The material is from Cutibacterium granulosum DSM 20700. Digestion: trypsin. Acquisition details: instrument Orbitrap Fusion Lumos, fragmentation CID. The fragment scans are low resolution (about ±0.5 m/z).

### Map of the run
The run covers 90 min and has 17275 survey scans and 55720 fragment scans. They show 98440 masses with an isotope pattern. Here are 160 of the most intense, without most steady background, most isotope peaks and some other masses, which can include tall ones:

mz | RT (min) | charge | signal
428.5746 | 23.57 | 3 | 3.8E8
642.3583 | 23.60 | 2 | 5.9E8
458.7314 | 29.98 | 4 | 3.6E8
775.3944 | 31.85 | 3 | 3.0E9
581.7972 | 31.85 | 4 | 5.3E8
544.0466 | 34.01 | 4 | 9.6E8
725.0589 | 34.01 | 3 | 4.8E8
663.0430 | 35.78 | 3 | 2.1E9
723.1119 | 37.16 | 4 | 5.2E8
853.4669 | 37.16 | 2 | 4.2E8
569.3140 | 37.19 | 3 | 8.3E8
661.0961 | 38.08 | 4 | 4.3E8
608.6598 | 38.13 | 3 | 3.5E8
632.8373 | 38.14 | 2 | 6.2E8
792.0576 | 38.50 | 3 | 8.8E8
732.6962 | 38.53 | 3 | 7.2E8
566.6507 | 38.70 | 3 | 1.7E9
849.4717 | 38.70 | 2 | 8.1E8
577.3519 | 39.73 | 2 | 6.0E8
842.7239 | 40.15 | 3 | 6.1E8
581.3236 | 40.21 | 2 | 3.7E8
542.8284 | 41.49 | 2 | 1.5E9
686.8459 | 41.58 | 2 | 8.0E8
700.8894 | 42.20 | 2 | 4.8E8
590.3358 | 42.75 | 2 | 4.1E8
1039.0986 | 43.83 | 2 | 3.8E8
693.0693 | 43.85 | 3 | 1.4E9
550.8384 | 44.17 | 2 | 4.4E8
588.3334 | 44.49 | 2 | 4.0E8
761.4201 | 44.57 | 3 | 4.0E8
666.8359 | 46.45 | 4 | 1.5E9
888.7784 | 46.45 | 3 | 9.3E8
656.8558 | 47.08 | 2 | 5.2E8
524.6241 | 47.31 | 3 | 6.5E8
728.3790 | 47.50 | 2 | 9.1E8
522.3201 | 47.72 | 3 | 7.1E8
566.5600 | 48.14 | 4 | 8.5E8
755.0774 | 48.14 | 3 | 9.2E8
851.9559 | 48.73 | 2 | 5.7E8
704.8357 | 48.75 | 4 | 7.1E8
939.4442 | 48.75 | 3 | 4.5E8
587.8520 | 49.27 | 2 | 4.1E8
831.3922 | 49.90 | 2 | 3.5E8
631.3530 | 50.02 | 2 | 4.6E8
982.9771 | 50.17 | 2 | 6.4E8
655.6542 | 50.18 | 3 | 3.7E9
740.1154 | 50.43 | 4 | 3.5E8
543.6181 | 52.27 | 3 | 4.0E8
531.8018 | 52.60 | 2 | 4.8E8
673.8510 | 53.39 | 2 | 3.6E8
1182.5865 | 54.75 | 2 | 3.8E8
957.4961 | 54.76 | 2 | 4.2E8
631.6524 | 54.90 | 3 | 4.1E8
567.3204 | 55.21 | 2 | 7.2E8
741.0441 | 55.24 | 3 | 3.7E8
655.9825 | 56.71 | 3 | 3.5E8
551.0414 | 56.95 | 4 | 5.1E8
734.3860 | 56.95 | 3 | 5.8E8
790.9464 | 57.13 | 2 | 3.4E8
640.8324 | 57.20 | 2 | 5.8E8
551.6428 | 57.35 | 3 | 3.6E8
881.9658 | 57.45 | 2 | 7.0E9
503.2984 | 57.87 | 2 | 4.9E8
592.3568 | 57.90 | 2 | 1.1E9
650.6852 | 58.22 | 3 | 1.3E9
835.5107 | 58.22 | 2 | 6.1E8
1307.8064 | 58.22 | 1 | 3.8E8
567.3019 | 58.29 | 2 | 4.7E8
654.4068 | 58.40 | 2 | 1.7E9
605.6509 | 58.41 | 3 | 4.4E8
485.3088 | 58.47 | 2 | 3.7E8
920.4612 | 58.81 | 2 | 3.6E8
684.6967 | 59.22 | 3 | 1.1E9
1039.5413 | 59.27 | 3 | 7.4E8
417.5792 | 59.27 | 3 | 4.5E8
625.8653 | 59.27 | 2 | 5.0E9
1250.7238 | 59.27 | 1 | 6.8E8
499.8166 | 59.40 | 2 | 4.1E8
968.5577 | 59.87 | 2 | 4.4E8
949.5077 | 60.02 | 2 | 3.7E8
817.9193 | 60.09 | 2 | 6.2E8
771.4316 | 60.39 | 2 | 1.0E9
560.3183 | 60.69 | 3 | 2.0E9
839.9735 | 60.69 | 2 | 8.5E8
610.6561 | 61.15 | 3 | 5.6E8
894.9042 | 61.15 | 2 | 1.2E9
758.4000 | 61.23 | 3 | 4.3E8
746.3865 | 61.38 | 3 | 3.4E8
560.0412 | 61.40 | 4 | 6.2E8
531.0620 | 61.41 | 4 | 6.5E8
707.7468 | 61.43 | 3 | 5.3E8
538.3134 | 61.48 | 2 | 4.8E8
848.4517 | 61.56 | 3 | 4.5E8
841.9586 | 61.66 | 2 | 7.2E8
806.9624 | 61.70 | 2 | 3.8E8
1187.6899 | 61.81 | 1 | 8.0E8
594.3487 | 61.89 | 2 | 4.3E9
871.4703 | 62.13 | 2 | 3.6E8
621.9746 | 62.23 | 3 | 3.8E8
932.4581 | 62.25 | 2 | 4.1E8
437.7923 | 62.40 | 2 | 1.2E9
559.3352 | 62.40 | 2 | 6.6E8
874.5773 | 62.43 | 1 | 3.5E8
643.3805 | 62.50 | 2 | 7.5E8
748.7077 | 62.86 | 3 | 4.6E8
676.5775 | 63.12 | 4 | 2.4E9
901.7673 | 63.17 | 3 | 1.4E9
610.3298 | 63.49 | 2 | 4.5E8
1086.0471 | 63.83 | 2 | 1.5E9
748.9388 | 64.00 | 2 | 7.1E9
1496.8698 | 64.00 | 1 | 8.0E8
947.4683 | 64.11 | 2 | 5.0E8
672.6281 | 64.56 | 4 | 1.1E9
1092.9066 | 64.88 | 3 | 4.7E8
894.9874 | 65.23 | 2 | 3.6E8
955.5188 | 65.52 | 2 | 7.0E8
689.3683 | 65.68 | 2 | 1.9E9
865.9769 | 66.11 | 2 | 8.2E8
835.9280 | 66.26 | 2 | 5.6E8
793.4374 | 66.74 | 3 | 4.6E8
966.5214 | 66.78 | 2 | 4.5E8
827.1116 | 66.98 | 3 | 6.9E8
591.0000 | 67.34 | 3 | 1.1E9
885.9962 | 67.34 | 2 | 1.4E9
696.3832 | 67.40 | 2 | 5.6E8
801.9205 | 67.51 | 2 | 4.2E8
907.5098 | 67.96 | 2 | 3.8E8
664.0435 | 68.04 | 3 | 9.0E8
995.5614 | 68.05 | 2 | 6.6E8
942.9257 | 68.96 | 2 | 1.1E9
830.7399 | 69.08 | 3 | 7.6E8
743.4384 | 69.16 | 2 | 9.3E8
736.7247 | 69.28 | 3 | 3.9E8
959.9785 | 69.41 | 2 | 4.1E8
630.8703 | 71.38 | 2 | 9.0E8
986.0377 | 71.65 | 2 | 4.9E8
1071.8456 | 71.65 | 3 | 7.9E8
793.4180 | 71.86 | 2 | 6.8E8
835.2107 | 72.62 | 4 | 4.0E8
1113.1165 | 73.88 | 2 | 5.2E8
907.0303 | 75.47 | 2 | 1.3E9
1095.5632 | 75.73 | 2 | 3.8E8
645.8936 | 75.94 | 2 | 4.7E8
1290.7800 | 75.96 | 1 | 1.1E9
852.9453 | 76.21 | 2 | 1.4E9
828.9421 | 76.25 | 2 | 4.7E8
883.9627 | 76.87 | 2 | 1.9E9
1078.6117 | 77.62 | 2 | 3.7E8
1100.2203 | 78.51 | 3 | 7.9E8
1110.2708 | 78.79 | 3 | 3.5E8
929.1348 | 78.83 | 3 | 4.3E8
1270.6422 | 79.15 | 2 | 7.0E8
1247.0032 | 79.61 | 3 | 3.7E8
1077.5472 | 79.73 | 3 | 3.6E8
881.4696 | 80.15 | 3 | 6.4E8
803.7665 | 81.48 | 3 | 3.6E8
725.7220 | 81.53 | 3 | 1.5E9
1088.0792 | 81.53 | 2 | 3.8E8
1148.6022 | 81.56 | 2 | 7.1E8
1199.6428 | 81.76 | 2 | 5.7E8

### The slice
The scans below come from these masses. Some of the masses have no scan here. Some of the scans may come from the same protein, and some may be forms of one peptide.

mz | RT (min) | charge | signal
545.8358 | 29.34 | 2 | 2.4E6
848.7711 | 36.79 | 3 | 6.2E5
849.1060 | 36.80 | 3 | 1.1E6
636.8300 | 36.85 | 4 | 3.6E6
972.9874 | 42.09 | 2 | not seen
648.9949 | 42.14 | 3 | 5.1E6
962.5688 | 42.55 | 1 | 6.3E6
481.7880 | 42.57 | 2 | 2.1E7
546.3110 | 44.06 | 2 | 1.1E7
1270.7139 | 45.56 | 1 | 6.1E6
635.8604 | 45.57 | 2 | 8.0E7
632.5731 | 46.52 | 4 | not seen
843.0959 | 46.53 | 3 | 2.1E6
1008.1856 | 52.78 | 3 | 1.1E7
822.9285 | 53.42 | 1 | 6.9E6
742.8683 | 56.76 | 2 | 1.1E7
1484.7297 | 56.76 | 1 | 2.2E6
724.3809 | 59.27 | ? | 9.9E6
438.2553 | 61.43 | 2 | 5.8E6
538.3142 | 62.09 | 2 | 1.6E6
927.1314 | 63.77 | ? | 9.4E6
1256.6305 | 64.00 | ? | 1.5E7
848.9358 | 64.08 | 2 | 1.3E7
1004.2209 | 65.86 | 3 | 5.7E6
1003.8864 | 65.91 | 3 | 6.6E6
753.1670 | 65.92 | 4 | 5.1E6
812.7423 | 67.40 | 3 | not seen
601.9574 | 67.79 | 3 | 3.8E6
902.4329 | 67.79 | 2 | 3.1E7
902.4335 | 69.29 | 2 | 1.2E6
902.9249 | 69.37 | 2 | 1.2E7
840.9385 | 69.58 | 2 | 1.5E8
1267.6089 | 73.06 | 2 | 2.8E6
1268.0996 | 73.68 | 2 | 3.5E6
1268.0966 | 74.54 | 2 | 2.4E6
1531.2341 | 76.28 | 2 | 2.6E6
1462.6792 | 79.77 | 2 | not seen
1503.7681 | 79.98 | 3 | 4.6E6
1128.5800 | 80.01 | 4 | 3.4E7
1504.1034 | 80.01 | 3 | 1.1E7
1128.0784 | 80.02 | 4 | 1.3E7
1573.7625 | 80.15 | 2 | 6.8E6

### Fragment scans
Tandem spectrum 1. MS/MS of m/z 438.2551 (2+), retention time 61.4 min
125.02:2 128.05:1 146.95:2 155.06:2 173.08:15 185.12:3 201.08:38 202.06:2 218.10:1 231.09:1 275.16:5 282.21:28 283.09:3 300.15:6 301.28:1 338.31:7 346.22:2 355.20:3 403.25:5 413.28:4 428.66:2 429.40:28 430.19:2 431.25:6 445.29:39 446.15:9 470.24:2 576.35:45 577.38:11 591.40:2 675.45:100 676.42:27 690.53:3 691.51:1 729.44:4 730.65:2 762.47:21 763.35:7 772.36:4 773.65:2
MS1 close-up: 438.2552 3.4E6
Plausible peptides:
#1 LSVMGLGAK 0.99
Matched peaks: y3+ 275.16, y5+ 445.29, y6+ 576.35, y7+ 675.45, y7++ 338.31, y8+ 762.47, b2+ 201.08, b3+ 300.15, b4+ 431.25, b8+ 729.44, b3-H2O+ 282.21, b4-H2O+ 413.28, b5-H2O+ 470.24, a2+ 173.08, a4+ 403.25, precursor-H2O++ 429.40, y5+ iso1 446.15, y6+ iso1 577.38, y7+ iso1 676.42, y8+ iso1 763.35

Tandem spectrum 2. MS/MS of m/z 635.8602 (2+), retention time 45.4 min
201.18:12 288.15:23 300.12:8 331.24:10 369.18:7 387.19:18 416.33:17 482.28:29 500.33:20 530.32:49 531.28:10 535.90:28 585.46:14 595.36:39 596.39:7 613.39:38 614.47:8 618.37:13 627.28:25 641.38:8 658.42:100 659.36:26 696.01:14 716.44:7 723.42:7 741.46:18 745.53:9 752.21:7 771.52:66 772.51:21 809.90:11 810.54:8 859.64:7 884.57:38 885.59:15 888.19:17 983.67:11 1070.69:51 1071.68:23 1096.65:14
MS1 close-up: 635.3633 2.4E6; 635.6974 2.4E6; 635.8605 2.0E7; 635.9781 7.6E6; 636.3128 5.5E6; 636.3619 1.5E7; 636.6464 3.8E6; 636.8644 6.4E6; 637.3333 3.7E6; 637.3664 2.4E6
Plausible peptides:
#1 TVGELIQNQLR 0.99
Matched peaks: y2+ 288.15, y3+ 416.33, y4+ 530.32, y5+ 658.42, y6+ 771.52, y7+ 884.57, y9+ 1070.69, y9++ 535.90, b2+ 201.18, b4+ 387.19, b5+ 500.33, b6+ 613.39, b7+ 741.46, b9+ 983.67, b10+ 1096.65, y5-NH3+ 641.38, b4-H2O+ 369.18, b5-H2O+ 482.28, b6-H2O+ 595.36, b7-H2O+ 723.42, y10++ or a6+ 585.46, y4+ iso1 531.28, b6+ iso1 614.47, y5+ iso1 659.36, y6+ iso1 772.51, y7+ iso1 885.59, y9+ iso1 1071.68

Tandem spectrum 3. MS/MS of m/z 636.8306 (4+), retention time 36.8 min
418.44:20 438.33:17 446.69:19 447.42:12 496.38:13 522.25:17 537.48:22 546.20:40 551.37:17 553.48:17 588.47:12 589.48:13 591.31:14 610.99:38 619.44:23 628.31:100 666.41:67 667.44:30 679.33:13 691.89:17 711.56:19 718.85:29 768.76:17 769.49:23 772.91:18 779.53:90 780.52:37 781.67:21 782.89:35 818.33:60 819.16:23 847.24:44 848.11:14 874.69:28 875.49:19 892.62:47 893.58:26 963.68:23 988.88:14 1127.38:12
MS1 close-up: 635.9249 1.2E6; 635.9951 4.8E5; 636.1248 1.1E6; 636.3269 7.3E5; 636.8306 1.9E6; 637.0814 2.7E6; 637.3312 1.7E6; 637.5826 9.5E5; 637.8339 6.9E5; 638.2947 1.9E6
Plausible peptides:
#1 QTLEKDHGVDSQDQALLDIYKK 0.99
Matched peaks: y3+ 438.33, y4+ 551.37, y5+ 666.41, y6+ 779.53, y7+ 892.62, y8+ 963.68, y12++ 711.56, y13++ 768.76, y15++ 847.24, y16+++ 610.99, y18+++ 691.89, b16+++ 589.48, b16-H2O++ or y7-H2O+ 874.69, y5+ iso1 667.44, y6+ iso1 780.52, y7+ iso1 893.58

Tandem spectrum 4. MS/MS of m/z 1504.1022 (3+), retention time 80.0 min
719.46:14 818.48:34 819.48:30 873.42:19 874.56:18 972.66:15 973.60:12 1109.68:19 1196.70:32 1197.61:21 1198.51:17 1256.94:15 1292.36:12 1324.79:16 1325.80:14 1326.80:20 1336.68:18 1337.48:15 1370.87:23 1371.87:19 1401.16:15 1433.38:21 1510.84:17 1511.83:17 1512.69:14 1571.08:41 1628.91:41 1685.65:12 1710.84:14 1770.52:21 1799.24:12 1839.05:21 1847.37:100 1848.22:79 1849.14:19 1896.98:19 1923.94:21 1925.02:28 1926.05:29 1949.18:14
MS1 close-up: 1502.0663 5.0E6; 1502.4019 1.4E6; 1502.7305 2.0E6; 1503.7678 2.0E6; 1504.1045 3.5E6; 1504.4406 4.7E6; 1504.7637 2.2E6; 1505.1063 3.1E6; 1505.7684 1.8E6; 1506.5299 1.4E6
Plausible peptides:
#1 IHEPLEVPNLLDLQVESFN(deam)WLVGNEIWQSHVEEALAQGR 0.20
#2 IHEPLEVPNLLDLQVESFNWLVGNEIWQSHVEEALAQGR picked at isotope +1 0.20
#3 IHEPLEVPNLLDLQVESFNWLVGN(deam)EIWQSHVEEALAQGR 0.15
#4 IHEPLEVPNLLDLQ(deam)VESFNWLVGNEIWQSHVEEALAQGR 0.10
#5 anything else 0.35
Matched peaks (best match): y8+ 873.42, y9+ 972.66, y10+ 1109.68, y11+ 1196.70, y12+ 1324.79, y13+ 1510.84, y17+ 1923.94, y24++ 1401.16, y27++ 1571.08, y32++ 1847.37, b6+ 719.46, b7+ 818.48, b12+ or b24-H2O++ 1370.87, y11+ iso1 1197.61, y12+ iso1 1325.80, y13+ iso1 1511.83, y17+ iso1 1925.02

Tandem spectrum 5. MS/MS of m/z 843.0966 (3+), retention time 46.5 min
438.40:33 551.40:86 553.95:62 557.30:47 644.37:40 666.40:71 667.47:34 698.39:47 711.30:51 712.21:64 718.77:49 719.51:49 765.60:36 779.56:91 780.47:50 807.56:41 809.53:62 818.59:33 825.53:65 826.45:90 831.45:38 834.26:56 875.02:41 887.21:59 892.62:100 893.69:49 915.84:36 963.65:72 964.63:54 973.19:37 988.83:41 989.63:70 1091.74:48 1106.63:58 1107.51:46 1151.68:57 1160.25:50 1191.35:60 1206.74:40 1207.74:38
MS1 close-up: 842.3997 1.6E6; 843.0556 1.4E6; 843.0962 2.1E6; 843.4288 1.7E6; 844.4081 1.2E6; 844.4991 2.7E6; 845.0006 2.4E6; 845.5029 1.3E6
Compared with scan 3, this peptide measures about 17.03 Da lighter. Shared peaks include that scan's y3+, y4+, y5+, y6+, y7+ and y8+.
Plausible peptides:
#1 (pyro)-QTLEKDHGVDSQDQALLDIYKK 0.99
Matched peaks: y3+ 438.40, y4+ 551.40, y5+ 666.40, y6+ 779.56, y7+ 892.62, y8+ 963.65, y9+ 1091.74, y10+ 1206.74, y16++ 915.84, y17++ 973.19, b6+ 698.39, b10+ 1106.63, b10++ 553.95, b13++ 718.77, b16++ 875.02, b21++ 1191.35, b15++ or y14++ 818.59, y5+ iso1 667.47, y6+ iso1 780.47, y7+ iso1 893.69, y8+ iso1 964.63, b10+ iso1 1107.51, y10+ iso1 1207.74

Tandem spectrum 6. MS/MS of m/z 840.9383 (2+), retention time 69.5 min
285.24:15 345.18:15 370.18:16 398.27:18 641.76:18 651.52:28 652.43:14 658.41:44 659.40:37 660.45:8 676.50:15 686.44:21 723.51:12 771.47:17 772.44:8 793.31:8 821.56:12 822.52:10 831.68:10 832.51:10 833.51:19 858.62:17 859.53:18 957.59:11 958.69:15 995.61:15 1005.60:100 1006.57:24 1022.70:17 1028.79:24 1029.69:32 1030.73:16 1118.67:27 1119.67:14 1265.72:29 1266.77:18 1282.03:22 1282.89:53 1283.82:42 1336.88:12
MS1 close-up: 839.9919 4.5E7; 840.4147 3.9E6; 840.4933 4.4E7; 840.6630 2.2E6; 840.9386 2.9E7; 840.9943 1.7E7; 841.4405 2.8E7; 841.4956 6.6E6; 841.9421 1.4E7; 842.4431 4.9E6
Plausible peptides:
#1 SQTVFIGDFPLMTPK 0.90
Matched peaks: y3+ 345.18, y6+ 686.44, y7+ 833.51, y9+ 1005.60, y10+ 1118.67, y11+ 1265.72, b6+ 676.50, b9+ 995.61, b4-H2O+ 398.27, b6-H2O+ 658.41, y9+ iso1 1006.57, y10+ iso1 1119.67, y11+ iso1 1266.77

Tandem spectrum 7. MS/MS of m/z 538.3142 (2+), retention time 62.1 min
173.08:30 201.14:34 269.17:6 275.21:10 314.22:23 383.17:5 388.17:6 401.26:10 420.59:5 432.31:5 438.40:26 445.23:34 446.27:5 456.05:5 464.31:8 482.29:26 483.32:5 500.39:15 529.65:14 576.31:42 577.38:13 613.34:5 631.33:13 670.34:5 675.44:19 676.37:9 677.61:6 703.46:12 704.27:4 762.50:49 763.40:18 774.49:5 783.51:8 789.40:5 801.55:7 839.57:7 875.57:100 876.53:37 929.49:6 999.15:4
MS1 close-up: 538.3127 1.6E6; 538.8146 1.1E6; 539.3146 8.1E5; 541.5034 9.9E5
Compared with scan 1, this peptide measures about 200.12 Da heavier. Recurring here: that scan's y3+, y5+, y6+, y7+ and y8+. Moved by the same mass, divided by the ion's charge: that scan's b2+ to 401.26 (b4+ here), b3+ to 500.39 (b5+ here), b4+ to 631.33 (b6+ here), b8+ to 929.49 (b10+ here), y7++ to 438.40 (y9++ here).
Plausible peptides:
#1 SILSVMGLGAK 0.99
Matched peaks: y3+ 275.21, y4+ 388.17, y5+ 445.23, y6+ 576.31, y7+ 675.44, y8+ 762.50, y9+ 875.57, y9++ 438.40, b2+ 201.14, b3+ 314.22, b4+ 401.26, b5+ 500.39, b6+ 631.33, b8+ 801.55, b10+ 929.49, b4-H2O+ 383.17, b5-H2O+ 482.29, b6-H2O+ 613.34, b7-H2O+ 670.34, b8-H2O+ 783.51, a2+ 173.08, precursor-H2O++ 529.65, y5+ iso1 446.27, y6+ iso1 577.38, y7+ iso1 676.37, y8+ iso1 763.40, y9+ iso1 876.53

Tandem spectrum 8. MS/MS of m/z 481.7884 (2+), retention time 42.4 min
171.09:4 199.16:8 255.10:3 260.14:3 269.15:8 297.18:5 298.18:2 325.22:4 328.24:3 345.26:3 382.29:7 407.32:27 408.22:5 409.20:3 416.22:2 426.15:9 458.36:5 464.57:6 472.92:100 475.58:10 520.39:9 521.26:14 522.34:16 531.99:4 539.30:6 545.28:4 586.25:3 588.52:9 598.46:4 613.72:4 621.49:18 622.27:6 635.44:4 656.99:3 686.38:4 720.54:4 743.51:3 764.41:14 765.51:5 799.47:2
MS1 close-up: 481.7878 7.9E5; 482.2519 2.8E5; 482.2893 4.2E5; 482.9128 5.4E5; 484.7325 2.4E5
Plausible peptides:
#1 QNVTIFLK 0.95
Matched peaks: y2+ 260.14, y3+ 407.32, y4+ 520.39, y5+ 621.49, y6+ 720.54, b3-NH3+ 325.22, b4-NH3+ 426.15, b5-NH3+ 539.30, b6-NH3+ 686.38, b7-NH3+ 799.47, precursor-H2O++ 472.92, y3+ iso1 408.22

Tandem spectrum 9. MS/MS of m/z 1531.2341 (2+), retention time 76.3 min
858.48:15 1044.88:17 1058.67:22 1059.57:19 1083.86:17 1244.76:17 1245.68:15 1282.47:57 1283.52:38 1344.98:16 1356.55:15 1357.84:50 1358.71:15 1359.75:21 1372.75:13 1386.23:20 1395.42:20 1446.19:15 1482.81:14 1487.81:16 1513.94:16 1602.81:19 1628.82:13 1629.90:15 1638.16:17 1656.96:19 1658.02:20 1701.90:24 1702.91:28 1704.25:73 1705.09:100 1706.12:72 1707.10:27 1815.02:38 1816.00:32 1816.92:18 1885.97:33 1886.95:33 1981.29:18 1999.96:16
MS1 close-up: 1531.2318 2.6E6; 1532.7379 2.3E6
Plausible peptides:
#1 KGETVELTAEGEGADDVLANLC(cam)TALETPSA 0.90
Matched peaks: b8+ 858.48, b10+ 1058.67, b12+ 1244.76, b14+ 1372.75, b15+ 1487.81, b16+ 1602.81, b17+ 1701.90, b18+ 1815.02, b19+ 1885.97, b20+ 1999.96, b12+ iso1 1245.68, b17+ iso1 1702.91, b18+ iso1 1816.00, b19+ iso1 1886.95

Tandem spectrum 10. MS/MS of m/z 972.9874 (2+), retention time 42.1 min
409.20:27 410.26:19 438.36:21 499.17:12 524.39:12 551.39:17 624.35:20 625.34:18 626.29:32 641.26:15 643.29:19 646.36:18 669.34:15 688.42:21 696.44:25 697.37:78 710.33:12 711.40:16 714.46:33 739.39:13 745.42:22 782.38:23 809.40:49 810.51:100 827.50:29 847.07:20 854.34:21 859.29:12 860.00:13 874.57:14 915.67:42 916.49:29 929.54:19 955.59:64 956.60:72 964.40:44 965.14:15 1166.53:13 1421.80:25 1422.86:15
Relative to scan 3, this peptide measures about 599.33 Da lighter. Recurring here: that scan's y3+, y4+ and y15++.
Plausible peptides:
#1 DHGVDSQDQALLDIYKK 0.99
Matched peaks: y3+ 438.36, y4+ 551.39, y12+ 1421.80, y15++ 847.07, y16++ 915.67, b4+ 409.20, b5+ 524.39, b7+ 739.39, b8+ 854.34, b11+ 1166.53, y7-H2O+ 874.57, a7+ or y12++ 711.40, y12+ iso1 1422.86

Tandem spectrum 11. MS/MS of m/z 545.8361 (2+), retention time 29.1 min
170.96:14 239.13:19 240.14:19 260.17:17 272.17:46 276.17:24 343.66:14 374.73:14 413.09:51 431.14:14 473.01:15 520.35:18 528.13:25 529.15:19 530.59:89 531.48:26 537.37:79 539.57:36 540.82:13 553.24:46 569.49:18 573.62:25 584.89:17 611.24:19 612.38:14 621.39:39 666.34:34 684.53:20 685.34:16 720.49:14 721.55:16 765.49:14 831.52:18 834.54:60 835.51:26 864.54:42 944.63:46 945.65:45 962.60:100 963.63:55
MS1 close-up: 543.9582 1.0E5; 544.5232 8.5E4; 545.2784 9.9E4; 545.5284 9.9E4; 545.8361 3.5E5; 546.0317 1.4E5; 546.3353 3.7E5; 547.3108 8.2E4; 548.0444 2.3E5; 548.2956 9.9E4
Against scan 8, this peptide measures about 128.10 Da heavier. The peaks in common include scan 8's y2+, y4+, y5+ and y6+.
Plausible peptides:
#1 KQNVTIFLK 0.99
Matched peaks: y2+ 260.17, y4+ 520.35, y5+ 621.39, y6+ 720.49, y7+ 834.54, y8+ 962.60, b6+ 684.53, b7+ 831.52, b8+ 944.63, b2-H2O+ 239.13, b2-NH3+ 240.14, b8++ or y8-H2O++ 473.01, y7+ iso1 835.51, y8+ iso1 963.63

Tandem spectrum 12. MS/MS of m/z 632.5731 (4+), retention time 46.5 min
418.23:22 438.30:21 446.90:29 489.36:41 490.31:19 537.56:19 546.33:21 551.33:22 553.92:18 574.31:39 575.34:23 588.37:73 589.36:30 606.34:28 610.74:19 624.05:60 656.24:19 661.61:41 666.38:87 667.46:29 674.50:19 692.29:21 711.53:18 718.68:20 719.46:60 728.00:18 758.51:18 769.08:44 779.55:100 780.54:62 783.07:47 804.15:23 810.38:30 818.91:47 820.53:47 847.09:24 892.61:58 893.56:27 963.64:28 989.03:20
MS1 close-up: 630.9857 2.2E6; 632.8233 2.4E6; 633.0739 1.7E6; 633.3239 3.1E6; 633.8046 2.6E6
The same neutral mass as scan 5, in a different charge state and at about the same time. The peaks in common include that scan's b10++, y3+, y4+, y5+, y6+, y7+ and y8+.
Plausible peptides:
#1 (pyro)-QTLEKDHGVDSQDQALLDIYKK 0.99
Matched peaks: y3+ 438.30, y4+ 551.33, y5+ 666.38, y6+ 779.55, y7+ 892.61, y8+ 963.64, y12++ 711.53, y13++ 769.08, y15++ 847.09, y16+++ 610.74, b7++ 418.23, b10++ 553.92, b12++ 661.61, b14++ 783.07, b18++ 989.03, b8++ or y7++ 446.90, y5+ iso1 667.46, y6+ iso1 780.54, y7+ iso1 893.56

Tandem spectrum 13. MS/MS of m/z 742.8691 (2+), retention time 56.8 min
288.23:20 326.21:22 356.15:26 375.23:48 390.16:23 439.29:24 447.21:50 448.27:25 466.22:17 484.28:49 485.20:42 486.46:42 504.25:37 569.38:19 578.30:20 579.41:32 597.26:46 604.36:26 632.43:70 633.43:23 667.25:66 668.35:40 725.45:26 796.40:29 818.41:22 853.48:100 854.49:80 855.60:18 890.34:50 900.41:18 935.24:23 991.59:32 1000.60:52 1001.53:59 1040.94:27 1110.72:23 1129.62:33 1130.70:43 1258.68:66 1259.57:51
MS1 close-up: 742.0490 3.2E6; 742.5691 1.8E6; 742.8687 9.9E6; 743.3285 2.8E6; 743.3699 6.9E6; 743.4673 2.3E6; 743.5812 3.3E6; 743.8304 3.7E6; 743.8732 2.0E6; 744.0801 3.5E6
Plausible peptides:
#1 ILEEFGEYESIR 0.99
Matched peaks: y2+ 288.23, y3+ 375.23, y4+ 504.25, y5+ 667.25, y6+ 796.40, y7+ 853.48, y8+ 1000.60, y9+ 1129.62, y10+ 1258.68, b3+ 356.15, b5+ 632.43, b7+ 818.41, b9+ 1110.72, a5+ 604.36, b5+ iso1 633.43, y10+ iso1 1259.57

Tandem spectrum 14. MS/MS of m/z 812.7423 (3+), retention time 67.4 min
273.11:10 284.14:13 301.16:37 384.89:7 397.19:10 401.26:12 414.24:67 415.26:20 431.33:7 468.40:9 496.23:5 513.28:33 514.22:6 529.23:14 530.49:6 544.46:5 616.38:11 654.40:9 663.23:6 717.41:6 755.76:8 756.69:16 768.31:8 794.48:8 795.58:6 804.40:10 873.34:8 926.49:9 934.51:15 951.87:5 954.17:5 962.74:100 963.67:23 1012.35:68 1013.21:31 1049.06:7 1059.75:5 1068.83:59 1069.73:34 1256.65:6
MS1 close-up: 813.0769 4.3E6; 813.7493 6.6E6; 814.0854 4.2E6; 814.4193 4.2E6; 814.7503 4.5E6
Plausible peptides:
#1 NWLVGNEIWQSHVEEALAQGR 0.90
Matched peaks: y4+ 431.33, y5+ 544.46, y8+ 873.34, y13++ 755.76, y17++ 962.74, y18++ 1012.35, y19++ 1068.83, b2+ 301.16, b3+ 414.24, b4+ 513.28, b8+ 926.49, y19-H2O++ 1059.75, b2-NH3+ 284.14, b3-NH3+ 397.19, b4-NH3+ 496.23, a2+ 273.11, b3+ iso1 415.26, b4+ iso1 514.22

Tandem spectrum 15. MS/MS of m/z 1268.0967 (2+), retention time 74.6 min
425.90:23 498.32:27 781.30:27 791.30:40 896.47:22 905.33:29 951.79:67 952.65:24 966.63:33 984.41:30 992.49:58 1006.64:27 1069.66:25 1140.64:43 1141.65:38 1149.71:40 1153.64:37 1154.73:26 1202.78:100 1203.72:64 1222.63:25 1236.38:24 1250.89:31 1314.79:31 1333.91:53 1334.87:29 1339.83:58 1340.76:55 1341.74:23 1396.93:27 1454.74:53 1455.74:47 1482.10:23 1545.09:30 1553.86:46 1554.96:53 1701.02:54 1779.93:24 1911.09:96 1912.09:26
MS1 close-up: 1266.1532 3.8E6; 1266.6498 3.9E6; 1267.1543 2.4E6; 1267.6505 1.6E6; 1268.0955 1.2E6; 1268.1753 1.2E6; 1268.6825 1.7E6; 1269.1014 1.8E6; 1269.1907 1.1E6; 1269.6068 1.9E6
Plausible peptides:
#1 DSTYSAPLFVTAEFTNN(deam)ETGEIK 0.65
#2 DSTYSAPLFVTAEFTN(deam)NETGEIK 0.15
#3 anything else 0.20
Matched peaks (best match): y7+ 791.30, y8+ 905.33, y9+ 1006.64, y10+ 1153.64, y13+ 1454.74, y14+ 1553.86, y15+ 1701.02, y17+ 1911.09, y10+ iso1 1154.73, y13+ iso1 1455.74, y14+ iso1 1554.96, y17+ iso1 1912.09

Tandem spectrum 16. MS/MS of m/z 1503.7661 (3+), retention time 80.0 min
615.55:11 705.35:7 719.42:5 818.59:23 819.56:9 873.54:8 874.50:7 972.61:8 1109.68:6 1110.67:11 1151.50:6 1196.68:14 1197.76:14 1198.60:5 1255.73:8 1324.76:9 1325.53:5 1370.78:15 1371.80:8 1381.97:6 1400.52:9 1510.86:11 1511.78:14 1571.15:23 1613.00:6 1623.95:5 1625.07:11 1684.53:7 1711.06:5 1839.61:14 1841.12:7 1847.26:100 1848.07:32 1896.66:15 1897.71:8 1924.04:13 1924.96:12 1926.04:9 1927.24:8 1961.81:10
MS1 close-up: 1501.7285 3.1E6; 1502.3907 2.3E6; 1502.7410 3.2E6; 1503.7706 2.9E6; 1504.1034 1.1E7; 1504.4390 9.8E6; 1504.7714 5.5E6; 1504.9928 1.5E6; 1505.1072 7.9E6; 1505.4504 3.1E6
Plausible peptides:
#1 IHEPLEVPNLLDLQVESFNWLVGNEIWQSHVEEALAQGR 0.90
Matched peaks: y6+ 615.55, y8+ 873.54, y9+ 972.61, y10+ 1109.68, y11+ 1196.68, y12+ 1324.76, y13+ 1510.86, y14+ 1623.95, y17+ 1924.04, y24++ 1400.52, y29++ 1684.53, b6+ 719.42, b7+ 818.59, b11+ 1255.73, b12+ 1370.78, b15+ 1711.06, b7+ iso1 819.56, b12+ iso1 1371.80, y17+ iso1 1924.96

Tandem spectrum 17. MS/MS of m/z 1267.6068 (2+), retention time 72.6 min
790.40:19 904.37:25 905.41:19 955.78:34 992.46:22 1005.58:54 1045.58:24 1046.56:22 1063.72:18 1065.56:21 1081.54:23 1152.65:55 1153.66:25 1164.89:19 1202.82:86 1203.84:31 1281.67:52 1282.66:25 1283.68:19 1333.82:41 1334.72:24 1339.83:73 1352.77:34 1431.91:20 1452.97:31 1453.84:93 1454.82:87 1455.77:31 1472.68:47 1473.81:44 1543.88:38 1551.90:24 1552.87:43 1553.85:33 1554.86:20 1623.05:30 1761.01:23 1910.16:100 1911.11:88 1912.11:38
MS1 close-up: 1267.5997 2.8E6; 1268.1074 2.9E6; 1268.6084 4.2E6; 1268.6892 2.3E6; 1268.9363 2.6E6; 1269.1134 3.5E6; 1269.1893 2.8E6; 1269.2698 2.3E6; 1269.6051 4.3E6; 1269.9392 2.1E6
Plausible peptides:
#1 DSTYSAPLFVTAEFTNNETGEIK 0.90
Matched peaks: y7+ 790.40, y8+ 904.37, y9+ 1005.58, y10+ 1152.65, y11+ 1281.67, y12+ 1352.77, y13+ 1453.84, y14+ 1552.87, y17+ 1910.16, y17++ 955.78, b10+ 1081.54, b10-H2O+ 1063.72, y10+ iso1 1153.66, y11+ iso1 1282.66, y13+ iso1 1454.82, y14+ iso1 1553.85, y17+ iso1 1911.11

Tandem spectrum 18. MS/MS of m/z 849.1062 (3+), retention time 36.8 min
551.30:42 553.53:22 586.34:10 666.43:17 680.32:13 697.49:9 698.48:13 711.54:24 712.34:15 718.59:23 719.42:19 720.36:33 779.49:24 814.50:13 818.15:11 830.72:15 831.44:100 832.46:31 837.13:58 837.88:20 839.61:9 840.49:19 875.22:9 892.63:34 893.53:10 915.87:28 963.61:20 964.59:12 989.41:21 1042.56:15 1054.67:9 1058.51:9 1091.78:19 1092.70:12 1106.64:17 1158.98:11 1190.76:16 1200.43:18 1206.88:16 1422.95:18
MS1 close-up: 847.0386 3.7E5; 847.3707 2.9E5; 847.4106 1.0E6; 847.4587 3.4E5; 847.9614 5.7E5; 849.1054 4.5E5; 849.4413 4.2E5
Plausible peptides:
#1 QTLEKDHGVDSQDQALLDIYKK picked at isotope +1 0.85
#2 anything else 0.15
Matched peaks: y4+ 551.30, y5+ 666.43, y6+ 779.49, y7+ 892.63, y8+ 963.61, y9+ 1091.78, y12++ 711.54, y16++ 915.87, b10-NH3+ 1106.64, b13-H2O++ 718.59, b21-H2O++ 1190.76, y7+ iso1 893.53, y8+ iso1 964.59, y9+ iso1 1092.70

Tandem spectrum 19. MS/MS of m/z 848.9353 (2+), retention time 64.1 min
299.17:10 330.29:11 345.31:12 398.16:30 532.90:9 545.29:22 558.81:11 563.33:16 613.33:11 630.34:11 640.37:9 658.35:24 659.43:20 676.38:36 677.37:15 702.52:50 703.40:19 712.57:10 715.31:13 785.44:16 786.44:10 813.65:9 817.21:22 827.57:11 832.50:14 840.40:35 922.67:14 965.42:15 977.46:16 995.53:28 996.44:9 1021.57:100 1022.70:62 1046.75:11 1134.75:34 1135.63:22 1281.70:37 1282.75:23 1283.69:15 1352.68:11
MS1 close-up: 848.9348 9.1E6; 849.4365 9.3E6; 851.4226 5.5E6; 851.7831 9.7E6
Relative to scan 6, this peptide measures about 15.99 Da heavier. Shared peaks include that scan's b6+, b9+ and y3+. Shifted by that mass: that scan's y6+ to 702.52, y9+ to 1021.57, y10+ to 1134.75, y11+ to 1281.70.
Plausible peptides:
#1 SQTVFIGDFPLM(ox)TPK 0.90
Matched peaks: y3+ 345.31, y6+ 702.52, y9+ 1021.57, y10+ 1134.75, y11+ 1281.70, b5+ 563.33, b6+ 676.38, b9+ 995.53, b12+ 1352.68, y7-NH3+ 832.50, y10-H2O++ 558.81, b3-H2O+ 299.17, b4-H2O+ 398.16, b5-H2O+ 545.29, b6-H2O+ 658.35, b9-H2O+ 977.46, precursor-H2O++ 840.40, b6+ iso1 677.37, y6+ iso1 703.40, b9+ iso1 996.44, y9+ iso1 1022.70, y10+ iso1 1135.63, y11+ iso1 1282.75

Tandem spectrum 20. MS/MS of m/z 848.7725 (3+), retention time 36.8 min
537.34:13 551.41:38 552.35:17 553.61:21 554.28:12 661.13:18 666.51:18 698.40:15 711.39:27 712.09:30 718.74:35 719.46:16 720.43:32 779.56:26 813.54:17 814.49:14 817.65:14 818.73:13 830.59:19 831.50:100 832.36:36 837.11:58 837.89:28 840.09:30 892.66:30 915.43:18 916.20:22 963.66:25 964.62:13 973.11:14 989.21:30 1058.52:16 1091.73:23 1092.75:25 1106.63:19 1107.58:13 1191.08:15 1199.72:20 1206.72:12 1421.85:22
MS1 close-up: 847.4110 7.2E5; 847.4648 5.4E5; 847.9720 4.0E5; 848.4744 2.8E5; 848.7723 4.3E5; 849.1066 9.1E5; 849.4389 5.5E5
The same neutral mass as scan 3, in a different charge state and at about the same time. Recurring here: scan 3's y4+, y5+, y6+, y7+, y8+ and y12++.
Plausible peptides:
#1 QTLEKDHGVDSQDQALLDIYKK 0.99
Matched peaks: y4+ 551.41, y5+ 666.51, y6+ 779.56, y7+ 892.66, y8+ 963.66, y9+ 1091.73, y10+ 1206.72, y12+ 1421.85, y12++ 711.39, y16++ 915.43, y17++ 973.11, y19-H2O++ 1092.75, b6-NH3+ 698.40, b10-NH3+ 1106.63, b12-H2O++ 661.13, b21++ or y21-H2O++ 1199.72, y4+ iso1 552.35, y8+ iso1 964.62, b10-NH3+ iso1 1107.58

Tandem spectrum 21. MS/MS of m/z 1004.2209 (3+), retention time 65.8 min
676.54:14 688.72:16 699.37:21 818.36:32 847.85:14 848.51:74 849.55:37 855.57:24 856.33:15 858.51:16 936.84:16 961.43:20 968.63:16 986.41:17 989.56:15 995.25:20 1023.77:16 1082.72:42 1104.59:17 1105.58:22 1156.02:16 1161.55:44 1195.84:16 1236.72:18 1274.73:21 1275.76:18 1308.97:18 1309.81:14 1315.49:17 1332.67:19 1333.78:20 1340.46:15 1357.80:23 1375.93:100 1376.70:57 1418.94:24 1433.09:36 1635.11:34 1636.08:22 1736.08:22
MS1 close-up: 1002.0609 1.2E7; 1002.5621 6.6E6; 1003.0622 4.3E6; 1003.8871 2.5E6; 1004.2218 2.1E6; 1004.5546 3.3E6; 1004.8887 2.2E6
Plausible peptides:
#1 DRMTTQDIEAITPQTLINIRPVTAAIK picked at isotope +1 0.85
#2 anything else 0.15
Matched peaks: y7+ 699.37, y8+ 855.57, y9+ 968.63, y10+ 1082.72, y11+ 1195.84, y12+ 1308.97, y15+ 1635.11, y15++ 818.36, y16+ 1736.08, b7+ 848.51, b8+ 961.43, b10+ 1161.55, b11+ 1274.73, b12++ 688.72, b20++ 1156.02, b24++ 1340.46, b25++ 1375.93, b12-H2O+ 1357.80, b7+ iso1 849.55, b11+ iso1 1275.76, y12+ iso1 1309.81, y15+ iso1 1636.08

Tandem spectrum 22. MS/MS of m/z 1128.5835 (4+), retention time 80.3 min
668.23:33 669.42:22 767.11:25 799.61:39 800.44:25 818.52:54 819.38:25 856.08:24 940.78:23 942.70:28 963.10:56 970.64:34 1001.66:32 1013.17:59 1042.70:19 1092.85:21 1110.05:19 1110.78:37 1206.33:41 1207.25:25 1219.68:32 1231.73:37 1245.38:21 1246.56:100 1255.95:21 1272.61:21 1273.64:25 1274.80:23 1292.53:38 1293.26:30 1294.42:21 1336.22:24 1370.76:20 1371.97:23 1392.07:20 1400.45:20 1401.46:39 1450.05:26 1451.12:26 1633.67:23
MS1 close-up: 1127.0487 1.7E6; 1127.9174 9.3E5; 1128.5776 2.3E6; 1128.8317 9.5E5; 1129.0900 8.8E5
Plausible peptides:
#1 IHEPLEVPNLLDLQVESFNWLVGN(deam)EIWQSHVEEALAQGR picked at isotope +1 0.25
#2 IHEPLEVPNLLDLQVESFNWLVGNEIWQSHVEEALAQGR picked at isotope +2 0.20
#3 IHEPLEVPNLLDLQVESFNWLVGNEIWQSHVEEALAQ(deam)GR picked at isotope +1 0.05
#4 IHEPLEVPNLLDLQVESFNWLVGNEIWQ(deam)SHVEEALAQGR picked at isotope +1 0.05
#5 anything else 0.45
Matched peaks (best match): y17++ 963.10, y22++ 1292.53, y23++ 1336.22, y25++ 1450.05, y32+++ 1231.73, b7+ 818.52, b12+ 1370.76, b15++ 856.08, b7+ iso1 819.38

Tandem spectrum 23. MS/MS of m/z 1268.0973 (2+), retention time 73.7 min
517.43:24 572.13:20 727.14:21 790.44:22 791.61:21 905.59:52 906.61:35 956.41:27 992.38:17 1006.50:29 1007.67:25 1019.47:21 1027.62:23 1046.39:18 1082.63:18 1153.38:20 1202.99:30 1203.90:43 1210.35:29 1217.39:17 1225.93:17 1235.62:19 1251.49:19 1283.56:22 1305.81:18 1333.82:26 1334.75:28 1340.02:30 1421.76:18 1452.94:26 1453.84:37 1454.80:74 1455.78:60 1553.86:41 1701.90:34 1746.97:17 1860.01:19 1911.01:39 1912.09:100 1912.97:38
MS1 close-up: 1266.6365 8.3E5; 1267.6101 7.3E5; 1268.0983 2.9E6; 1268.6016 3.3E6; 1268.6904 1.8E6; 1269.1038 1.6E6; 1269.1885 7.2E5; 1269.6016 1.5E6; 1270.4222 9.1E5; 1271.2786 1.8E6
Plausible peptides:
#1 DSTYSAPLFVTAEFTN(deam)NETGEIK 0.55
#2 DSTYSAPLFVTAEFTNN(deam)ETGEIK 0.30
#3 anything else 0.15
Matched peaks (best match): y7+ 790.44, y8+ 905.59, y9+ 1006.50, y13+ 1454.80, y14+ 1553.86, y17+ 1911.01, y17++ 956.41, b17+ 1860.01, b12-H2O+ 1235.62, y8+ iso1 906.61, y13+ iso1 1455.78

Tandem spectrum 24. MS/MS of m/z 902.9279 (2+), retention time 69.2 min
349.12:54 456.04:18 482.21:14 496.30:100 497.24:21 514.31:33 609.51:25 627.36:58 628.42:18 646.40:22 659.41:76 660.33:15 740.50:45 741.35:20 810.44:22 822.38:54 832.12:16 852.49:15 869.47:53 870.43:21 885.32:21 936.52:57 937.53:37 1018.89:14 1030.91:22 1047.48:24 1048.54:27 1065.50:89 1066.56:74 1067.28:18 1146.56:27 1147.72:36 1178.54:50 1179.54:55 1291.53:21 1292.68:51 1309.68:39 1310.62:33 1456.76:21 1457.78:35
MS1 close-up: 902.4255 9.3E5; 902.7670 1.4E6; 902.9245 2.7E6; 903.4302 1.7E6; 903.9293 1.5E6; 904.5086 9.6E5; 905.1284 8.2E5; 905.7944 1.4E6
Plausible peptides:
#1 DAAQQLLENYYFN(deam)SK 0.85
#2 anything else 0.15
Matched peaks: y3+ 349.12, y4+ 496.30, y5+ 659.41, y6+ 822.38, y7+ 936.52, y8+ 1065.50, y9+ 1178.54, y10++ 646.40, b5+ 514.31, b6+ 627.36, b7+ 740.50, b8+ 869.47, b10+ 1146.56, b11+ 1309.68, b12+ 1456.76, y8-H2O+ 1047.48, y8-NH3+ 1048.54, b8-NH3+ 852.49, y10+ or b11-H2O+ 1291.53, b6+ iso1 628.42, y5+ iso1 660.33, b7+ iso1 741.35, b8+ iso1 870.43, y7+ iso1 937.53, y8+ iso1 1066.56, b11+ iso1 1310.62

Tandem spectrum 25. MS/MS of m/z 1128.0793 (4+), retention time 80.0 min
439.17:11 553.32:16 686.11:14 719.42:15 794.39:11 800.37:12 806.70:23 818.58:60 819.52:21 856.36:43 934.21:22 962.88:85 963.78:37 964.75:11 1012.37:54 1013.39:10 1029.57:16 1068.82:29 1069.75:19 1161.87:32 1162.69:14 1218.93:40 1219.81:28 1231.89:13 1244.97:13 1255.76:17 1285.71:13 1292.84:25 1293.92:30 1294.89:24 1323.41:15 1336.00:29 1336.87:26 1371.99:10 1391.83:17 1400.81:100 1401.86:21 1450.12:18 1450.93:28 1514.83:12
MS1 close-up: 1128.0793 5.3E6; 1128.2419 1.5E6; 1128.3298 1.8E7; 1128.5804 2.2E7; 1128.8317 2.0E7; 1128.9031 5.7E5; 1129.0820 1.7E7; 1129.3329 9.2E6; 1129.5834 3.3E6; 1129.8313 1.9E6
Same neutral mass as scan 16, in a different charge state and at about the same time. The peaks in common include scan 16's b6+, b7+ and b11+.
Plausible peptides:
#1 IHEPLEVPNLLDLQVESFNWLVGNEIWQSHVEEALAQGR 0.90
Matched peaks: y17++ 962.88, y18++ 1012.37, y19++ 1068.82, y20++ 1161.87, y21++ 1218.93, y23++ 1336.00, y25++ 1450.12, b6+ 719.42, b7+ 818.58, b9+ 1029.57, b11+ 1255.76, b12++ 686.11, b14++ 806.70, b15++ 856.36, b22++ 1293.92, b7-H2O+ 800.37, y16++ or y24+++ 934.21, b7+ iso1 819.52

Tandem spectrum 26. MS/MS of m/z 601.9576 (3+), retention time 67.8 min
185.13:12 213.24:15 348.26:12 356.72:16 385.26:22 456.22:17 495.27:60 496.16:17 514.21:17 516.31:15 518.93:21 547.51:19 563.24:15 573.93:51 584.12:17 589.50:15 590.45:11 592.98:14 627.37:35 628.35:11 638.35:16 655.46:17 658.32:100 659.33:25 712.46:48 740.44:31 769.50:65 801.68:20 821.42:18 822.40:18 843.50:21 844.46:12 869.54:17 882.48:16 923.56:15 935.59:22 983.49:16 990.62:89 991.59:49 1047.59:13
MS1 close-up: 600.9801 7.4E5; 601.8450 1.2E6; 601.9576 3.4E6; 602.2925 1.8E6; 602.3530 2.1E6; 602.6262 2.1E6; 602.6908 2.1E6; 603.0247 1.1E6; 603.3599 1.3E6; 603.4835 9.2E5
Relative to scan 24, the neutral mass is about 0.99 Da lighter. Recurring here: scan 24's b5+, b6+, b7+ and b8+.
Plausible peptides:
#1 DAAQQLLENYYFNSK 0.99
Matched peaks: y3+ 348.26, y4+ 495.27, y5+ 658.32, y6+ 821.42, y7+ 935.59, y9++ 589.50, b5+ 514.21, b6+ 627.37, b7+ 740.44, b8+ 869.54, b9+ 983.49, b10++ 573.93, b11++ 655.46, y4+ iso1 496.16, b6+ iso1 628.35, y5+ iso1 659.33

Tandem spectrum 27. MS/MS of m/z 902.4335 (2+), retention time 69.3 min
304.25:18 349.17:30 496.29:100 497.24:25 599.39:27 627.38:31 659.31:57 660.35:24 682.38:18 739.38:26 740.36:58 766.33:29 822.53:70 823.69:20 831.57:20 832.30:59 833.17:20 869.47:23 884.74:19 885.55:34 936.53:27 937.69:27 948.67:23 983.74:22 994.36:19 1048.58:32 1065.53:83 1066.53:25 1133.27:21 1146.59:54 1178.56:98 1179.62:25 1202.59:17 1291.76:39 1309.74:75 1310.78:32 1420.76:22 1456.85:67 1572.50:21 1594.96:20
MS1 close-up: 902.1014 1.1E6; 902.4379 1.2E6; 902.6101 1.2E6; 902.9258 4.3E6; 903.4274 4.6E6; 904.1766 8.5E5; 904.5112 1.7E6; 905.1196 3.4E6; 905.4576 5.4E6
The same neutral mass as scan 26, in a different charge state. The peaks in common include scan 26's b6+, b7+, b8+ and b9+.
Plausible peptides:
#1 DAAQQLLENYYFNSK 0.99
Matched peaks: b6+ 627.38, b7+ 740.36, b8+ 869.47, b9+ 983.74, b10+ 1146.59, b11+ 1309.74, b12+ 1456.85, b5-H2O+ 496.29, b11-H2O+ 1291.76, a6+ 599.39, b11+ iso1 1310.78

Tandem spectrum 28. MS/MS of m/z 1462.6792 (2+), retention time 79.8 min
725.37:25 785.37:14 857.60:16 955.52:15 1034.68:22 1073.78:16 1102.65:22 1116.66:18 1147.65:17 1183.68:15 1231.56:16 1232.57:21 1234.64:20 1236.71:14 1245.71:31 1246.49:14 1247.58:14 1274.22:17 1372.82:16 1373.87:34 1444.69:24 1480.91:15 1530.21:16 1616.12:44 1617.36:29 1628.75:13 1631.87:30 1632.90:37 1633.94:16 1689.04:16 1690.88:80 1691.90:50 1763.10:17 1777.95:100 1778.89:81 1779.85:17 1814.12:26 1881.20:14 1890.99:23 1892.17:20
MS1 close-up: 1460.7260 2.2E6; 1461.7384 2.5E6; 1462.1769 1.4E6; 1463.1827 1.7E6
Plausible peptides:
#1 SGLEEIFEEISPIEDYSETM(ox)SLSFR 0.90
Matched peaks: y7+ 857.60, y9+ 1073.78, y10+ 1236.71, y12+ 1480.91, y14+ 1690.88, y15+ 1777.95, y16+ 1890.99, b9+ 1034.68, b10+ 1147.65, b11+ 1234.64, b13+ 1444.69, y14+ iso1 1691.90, y15+ iso1 1778.89, y16+ iso1 1892.17

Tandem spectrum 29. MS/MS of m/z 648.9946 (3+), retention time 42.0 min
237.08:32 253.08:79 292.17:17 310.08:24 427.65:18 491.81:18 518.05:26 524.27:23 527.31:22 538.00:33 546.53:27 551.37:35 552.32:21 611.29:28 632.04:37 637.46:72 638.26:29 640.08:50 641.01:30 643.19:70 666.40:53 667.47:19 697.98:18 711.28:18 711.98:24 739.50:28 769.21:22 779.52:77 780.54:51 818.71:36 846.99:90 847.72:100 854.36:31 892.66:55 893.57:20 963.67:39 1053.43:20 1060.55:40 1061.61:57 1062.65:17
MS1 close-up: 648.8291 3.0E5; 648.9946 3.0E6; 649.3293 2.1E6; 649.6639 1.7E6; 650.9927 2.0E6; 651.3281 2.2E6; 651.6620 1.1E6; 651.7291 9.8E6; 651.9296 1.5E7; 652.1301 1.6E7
Same neutral mass as scan 10, in a different charge state and at about the same time. Recurring here: scan 10's b5+, b8+, y4+ and y15++.
Plausible peptides:
#1 DHGVDSQDQALLDIYKK 0.99
Matched peaks: y4+ 551.37, y5+ 666.40, y6+ 779.52, y7+ 892.66, y8+ 963.67, y9++ 546.53, y13++ 769.21, y14++ 818.71, y15++ 846.99, b2+ 253.08, b3+ 310.08, b5+ 524.27, b6+ 611.29, b8+ 854.36, b8++ 427.65, b9++ 491.81, b10+ 1053.43, b10++ 527.31, b13++ 697.98, b3-H2O+ 292.17, y12++ or a7+ 711.28, precursor-H2O+++ 643.19, y5+ iso1 667.47, y6+ iso1 780.54, y7+ iso1 893.57

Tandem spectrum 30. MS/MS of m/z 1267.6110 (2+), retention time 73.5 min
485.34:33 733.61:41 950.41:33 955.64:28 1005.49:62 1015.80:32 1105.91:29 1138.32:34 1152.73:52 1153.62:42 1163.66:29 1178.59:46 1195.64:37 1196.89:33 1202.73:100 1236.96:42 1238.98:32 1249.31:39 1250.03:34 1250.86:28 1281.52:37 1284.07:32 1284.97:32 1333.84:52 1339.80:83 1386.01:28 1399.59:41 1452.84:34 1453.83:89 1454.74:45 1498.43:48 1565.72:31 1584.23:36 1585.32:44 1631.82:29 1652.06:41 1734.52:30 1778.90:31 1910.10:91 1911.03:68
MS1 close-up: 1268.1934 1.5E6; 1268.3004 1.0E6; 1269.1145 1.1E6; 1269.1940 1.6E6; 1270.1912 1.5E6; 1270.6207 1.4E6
The same precursor as scan 17. Shared peaks include scan 17's y9+, y10+, y11+, y13+, y17+ and y17++.
Plausible peptides:
#1 DSTYSAPLFVTAEFTNNETGEIK 0.60
#2 anything else 0.40
Matched peaks: y9+ 1005.49, y10+ 1152.73, y11+ 1281.52, y13+ 1453.83, y17+ 1910.10, y17++ 955.64, y10+ iso1 1153.62, y13+ iso1 1454.74, y17+ iso1 1911.03

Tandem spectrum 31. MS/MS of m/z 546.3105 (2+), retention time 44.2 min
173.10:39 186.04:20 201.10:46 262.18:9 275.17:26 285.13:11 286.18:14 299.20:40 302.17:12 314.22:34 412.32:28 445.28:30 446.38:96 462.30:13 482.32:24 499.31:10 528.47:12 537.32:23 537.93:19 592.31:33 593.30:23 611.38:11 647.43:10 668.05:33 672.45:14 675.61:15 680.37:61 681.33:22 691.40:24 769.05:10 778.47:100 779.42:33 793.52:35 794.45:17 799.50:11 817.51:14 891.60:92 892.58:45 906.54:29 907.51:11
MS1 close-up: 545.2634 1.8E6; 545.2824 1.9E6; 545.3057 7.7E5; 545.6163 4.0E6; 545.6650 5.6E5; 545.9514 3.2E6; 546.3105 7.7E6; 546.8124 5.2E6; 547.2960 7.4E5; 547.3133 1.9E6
Relative to scan 7, this peptide measures about 15.99 Da heavier. The peaks in common include that scan's b2+, b3+, y3+ and y5+. Shifted by that mass: scan 7's b6+ to 647.43, b8+ to 817.51, y6+ to 592.31, y7+ to 691.40, y8+ to 778.47.
Plausible peptides:
#1 SILSVM(ox)GLGAK 0.99
Matched peaks: y3+ 275.17, y5+ 445.28, y6+ 592.31, y7+ 691.40, y8+ 778.47, y9+ 891.60, y9++ 446.38, b2+ 201.10, b3+ 314.22, b6+ 647.43, b8+ 817.51, b5-H2O+ 482.32, b8-H2O+ 799.50, a2+ 173.10, a3+ 286.18, precursor-H2O++ 537.32, y8+ iso1 779.42, y9+ iso1 892.58

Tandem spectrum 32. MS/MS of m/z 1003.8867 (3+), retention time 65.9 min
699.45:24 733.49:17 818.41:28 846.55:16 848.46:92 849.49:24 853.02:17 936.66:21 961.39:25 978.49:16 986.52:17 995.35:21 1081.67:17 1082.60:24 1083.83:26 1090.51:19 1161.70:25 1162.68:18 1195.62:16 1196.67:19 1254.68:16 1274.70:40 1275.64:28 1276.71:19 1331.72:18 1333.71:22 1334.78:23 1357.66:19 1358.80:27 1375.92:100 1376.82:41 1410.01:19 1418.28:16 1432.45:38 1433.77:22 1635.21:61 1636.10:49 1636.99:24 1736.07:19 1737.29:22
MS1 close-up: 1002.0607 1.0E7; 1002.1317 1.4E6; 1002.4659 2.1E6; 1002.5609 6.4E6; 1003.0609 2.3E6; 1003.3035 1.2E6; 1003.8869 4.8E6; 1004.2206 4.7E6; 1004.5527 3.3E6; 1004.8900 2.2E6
Plausible peptides:
#1 DRMTTQDIEAITPQTLINIRPVTAAIK 0.90
Matched peaks: y7+ 699.45, y10+ 1082.60, y13+ 1410.01, y15+ 1635.21, y15++ 818.41, y16+ 1736.07, y20++ 1081.67, b6+ 733.49, b7+ 848.46, b8+ 961.39, b9+ 1090.51, b10+ 1161.70, b11+ 1274.70, b26++ 1432.45, b12-H2O+ 1357.66, b12-NH3+ 1358.80, y11+ or b21-H2O++ 1195.62, b25++ or b12+ 1375.92, b7+ iso1 849.49, b10+ iso1 1162.68, b11+ iso1 1275.64, y15+ iso1 1636.10

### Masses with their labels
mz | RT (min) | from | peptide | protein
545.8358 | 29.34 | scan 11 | KQNVTIFLK | rpoB
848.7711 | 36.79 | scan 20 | QTLEKDHGVDSQDQALLDIYKK | rpoB
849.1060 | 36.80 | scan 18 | QTLEKDHGVDSQDQALLDIYKK picked at isotope +1 | rpoB
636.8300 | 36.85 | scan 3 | QTLEKDHGVDSQDQALLDIYKK | rpoB
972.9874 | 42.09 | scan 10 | DHGVDSQDQALLDIYKK | rpoB
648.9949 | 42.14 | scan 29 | DHGVDSQDQALLDIYKK | rpoB
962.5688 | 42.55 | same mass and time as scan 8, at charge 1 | QNVTIFLK | rpoB
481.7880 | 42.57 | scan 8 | QNVTIFLK | rpoB
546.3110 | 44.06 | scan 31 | SILSVM(ox)GLGAK | Phosphocarrier protein HPr (A0A9X5LTP6)
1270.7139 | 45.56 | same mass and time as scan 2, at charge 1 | TVGELIQNQLR | rpoB
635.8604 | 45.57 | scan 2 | TVGELIQNQLR | rpoB
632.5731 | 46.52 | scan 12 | (pyro)-QTLEKDHGVDSQDQALLDIYKK | rpoB
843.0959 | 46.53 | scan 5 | (pyro)-QTLEKDHGVDSQDQALLDIYKK | rpoB
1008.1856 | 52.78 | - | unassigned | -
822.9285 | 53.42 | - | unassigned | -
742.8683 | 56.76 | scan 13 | ILEEFGEYESIR | rpoB
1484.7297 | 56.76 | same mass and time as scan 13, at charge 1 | ILEEFGEYESIR | rpoB
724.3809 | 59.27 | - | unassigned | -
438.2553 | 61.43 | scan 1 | LSVMGLGAK | Phosphocarrier protein HPr (A0A9X5LTP6)
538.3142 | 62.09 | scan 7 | SILSVMGLGAK | Phosphocarrier protein HPr (A0A9X5LTP6)
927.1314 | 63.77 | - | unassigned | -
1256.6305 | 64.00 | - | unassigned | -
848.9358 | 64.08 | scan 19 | SQTVFIGDFPLM(ox)TPK | rpoB
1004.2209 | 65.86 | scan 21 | DRMTTQDIEAITPQTLINIRPVTAAIK picked at isotope +1 | rpoB
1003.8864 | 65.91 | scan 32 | DRMTTQDIEAITPQTLINIRPVTAAIK | rpoB
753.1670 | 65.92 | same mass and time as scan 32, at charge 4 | DRMTTQDIEAITPQTLINIRPVTAAIK | rpoB
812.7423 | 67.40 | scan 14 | NWLVGNEIWQSHVEEALAQGR | rpoB
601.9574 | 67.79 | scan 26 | DAAQQLLENYYFNSK | rpoB
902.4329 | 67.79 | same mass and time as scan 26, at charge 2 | DAAQQLLENYYFNSK | rpoB
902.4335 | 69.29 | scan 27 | DAAQQLLENYYFNSK | rpoB
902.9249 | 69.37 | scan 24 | DAAQQLLENYYFN(deam)SK | rpoB
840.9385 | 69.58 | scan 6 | SQTVFIGDFPLMTPK | rpoB
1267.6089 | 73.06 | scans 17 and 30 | DSTYSAPLFVTAEFTNNETGEIK | rpoB
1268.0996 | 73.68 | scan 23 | DSTYSAPLFVTAEFTN(deam)NETGEIK (site uncertain) | rpoB
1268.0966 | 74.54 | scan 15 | DSTYSAPLFVTAEFTNN(deam)ETGEIK (uncertain) | rpoB, if the peptide is right
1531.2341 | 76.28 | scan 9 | KGETVELTAEGEGADDVLANLC(cam)TALETPSA | Phosphocarrier protein HPr (A0A9X5LTP6)
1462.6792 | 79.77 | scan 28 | SGLEEIFEEISPIEDYSETM(ox)SLSFR | rpoB
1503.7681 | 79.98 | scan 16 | IHEPLEVPNLLDLQVESFNWLVGNEIWQSHVEEALAQGR | rpoB
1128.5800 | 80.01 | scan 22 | IHEPLEVPNLLDLQVESFNWLVGN(deam)EIWQSHVEEALAQGR picked at isotope +1 (only a guess) | rpoB, if the peptide is right
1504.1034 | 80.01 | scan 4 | IHEPLEVPNLLDLQVESFN(deam)WLVGNEIWQSHVEEALAQGR (only a guess) | rpoB, if the peptide is right
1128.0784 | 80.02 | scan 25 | IHEPLEVPNLLDLQVESFNWLVGNEIWQSHVEEALAQGR | rpoB
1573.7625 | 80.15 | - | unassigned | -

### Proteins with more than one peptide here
- Scans 1, 7, 9 and 31: 3 peptides of Phosphocarrier protein HPr (L860_09585, A0A9X5LTP6). These scans cover residues 47-87 of its 87 residues.
- Scans 2, 3, 5, 6, 8, 10, 11, 12, 13, 14, 16, 17, 18, 19, 20, 21, 23, 24, 25, 26, 27, 28, 29 and 32: 13 peptides of DNA-directed RNA polymerase subunit beta (rpoB, A0A9X5LVX0). These scans cover residues 26-64, 71-95, 113-150, 218-226, 235-268, 278-292, 366-376 and 388-414 of its 1160 residues. Scans 4, 15, 22 and 30 may belong here too.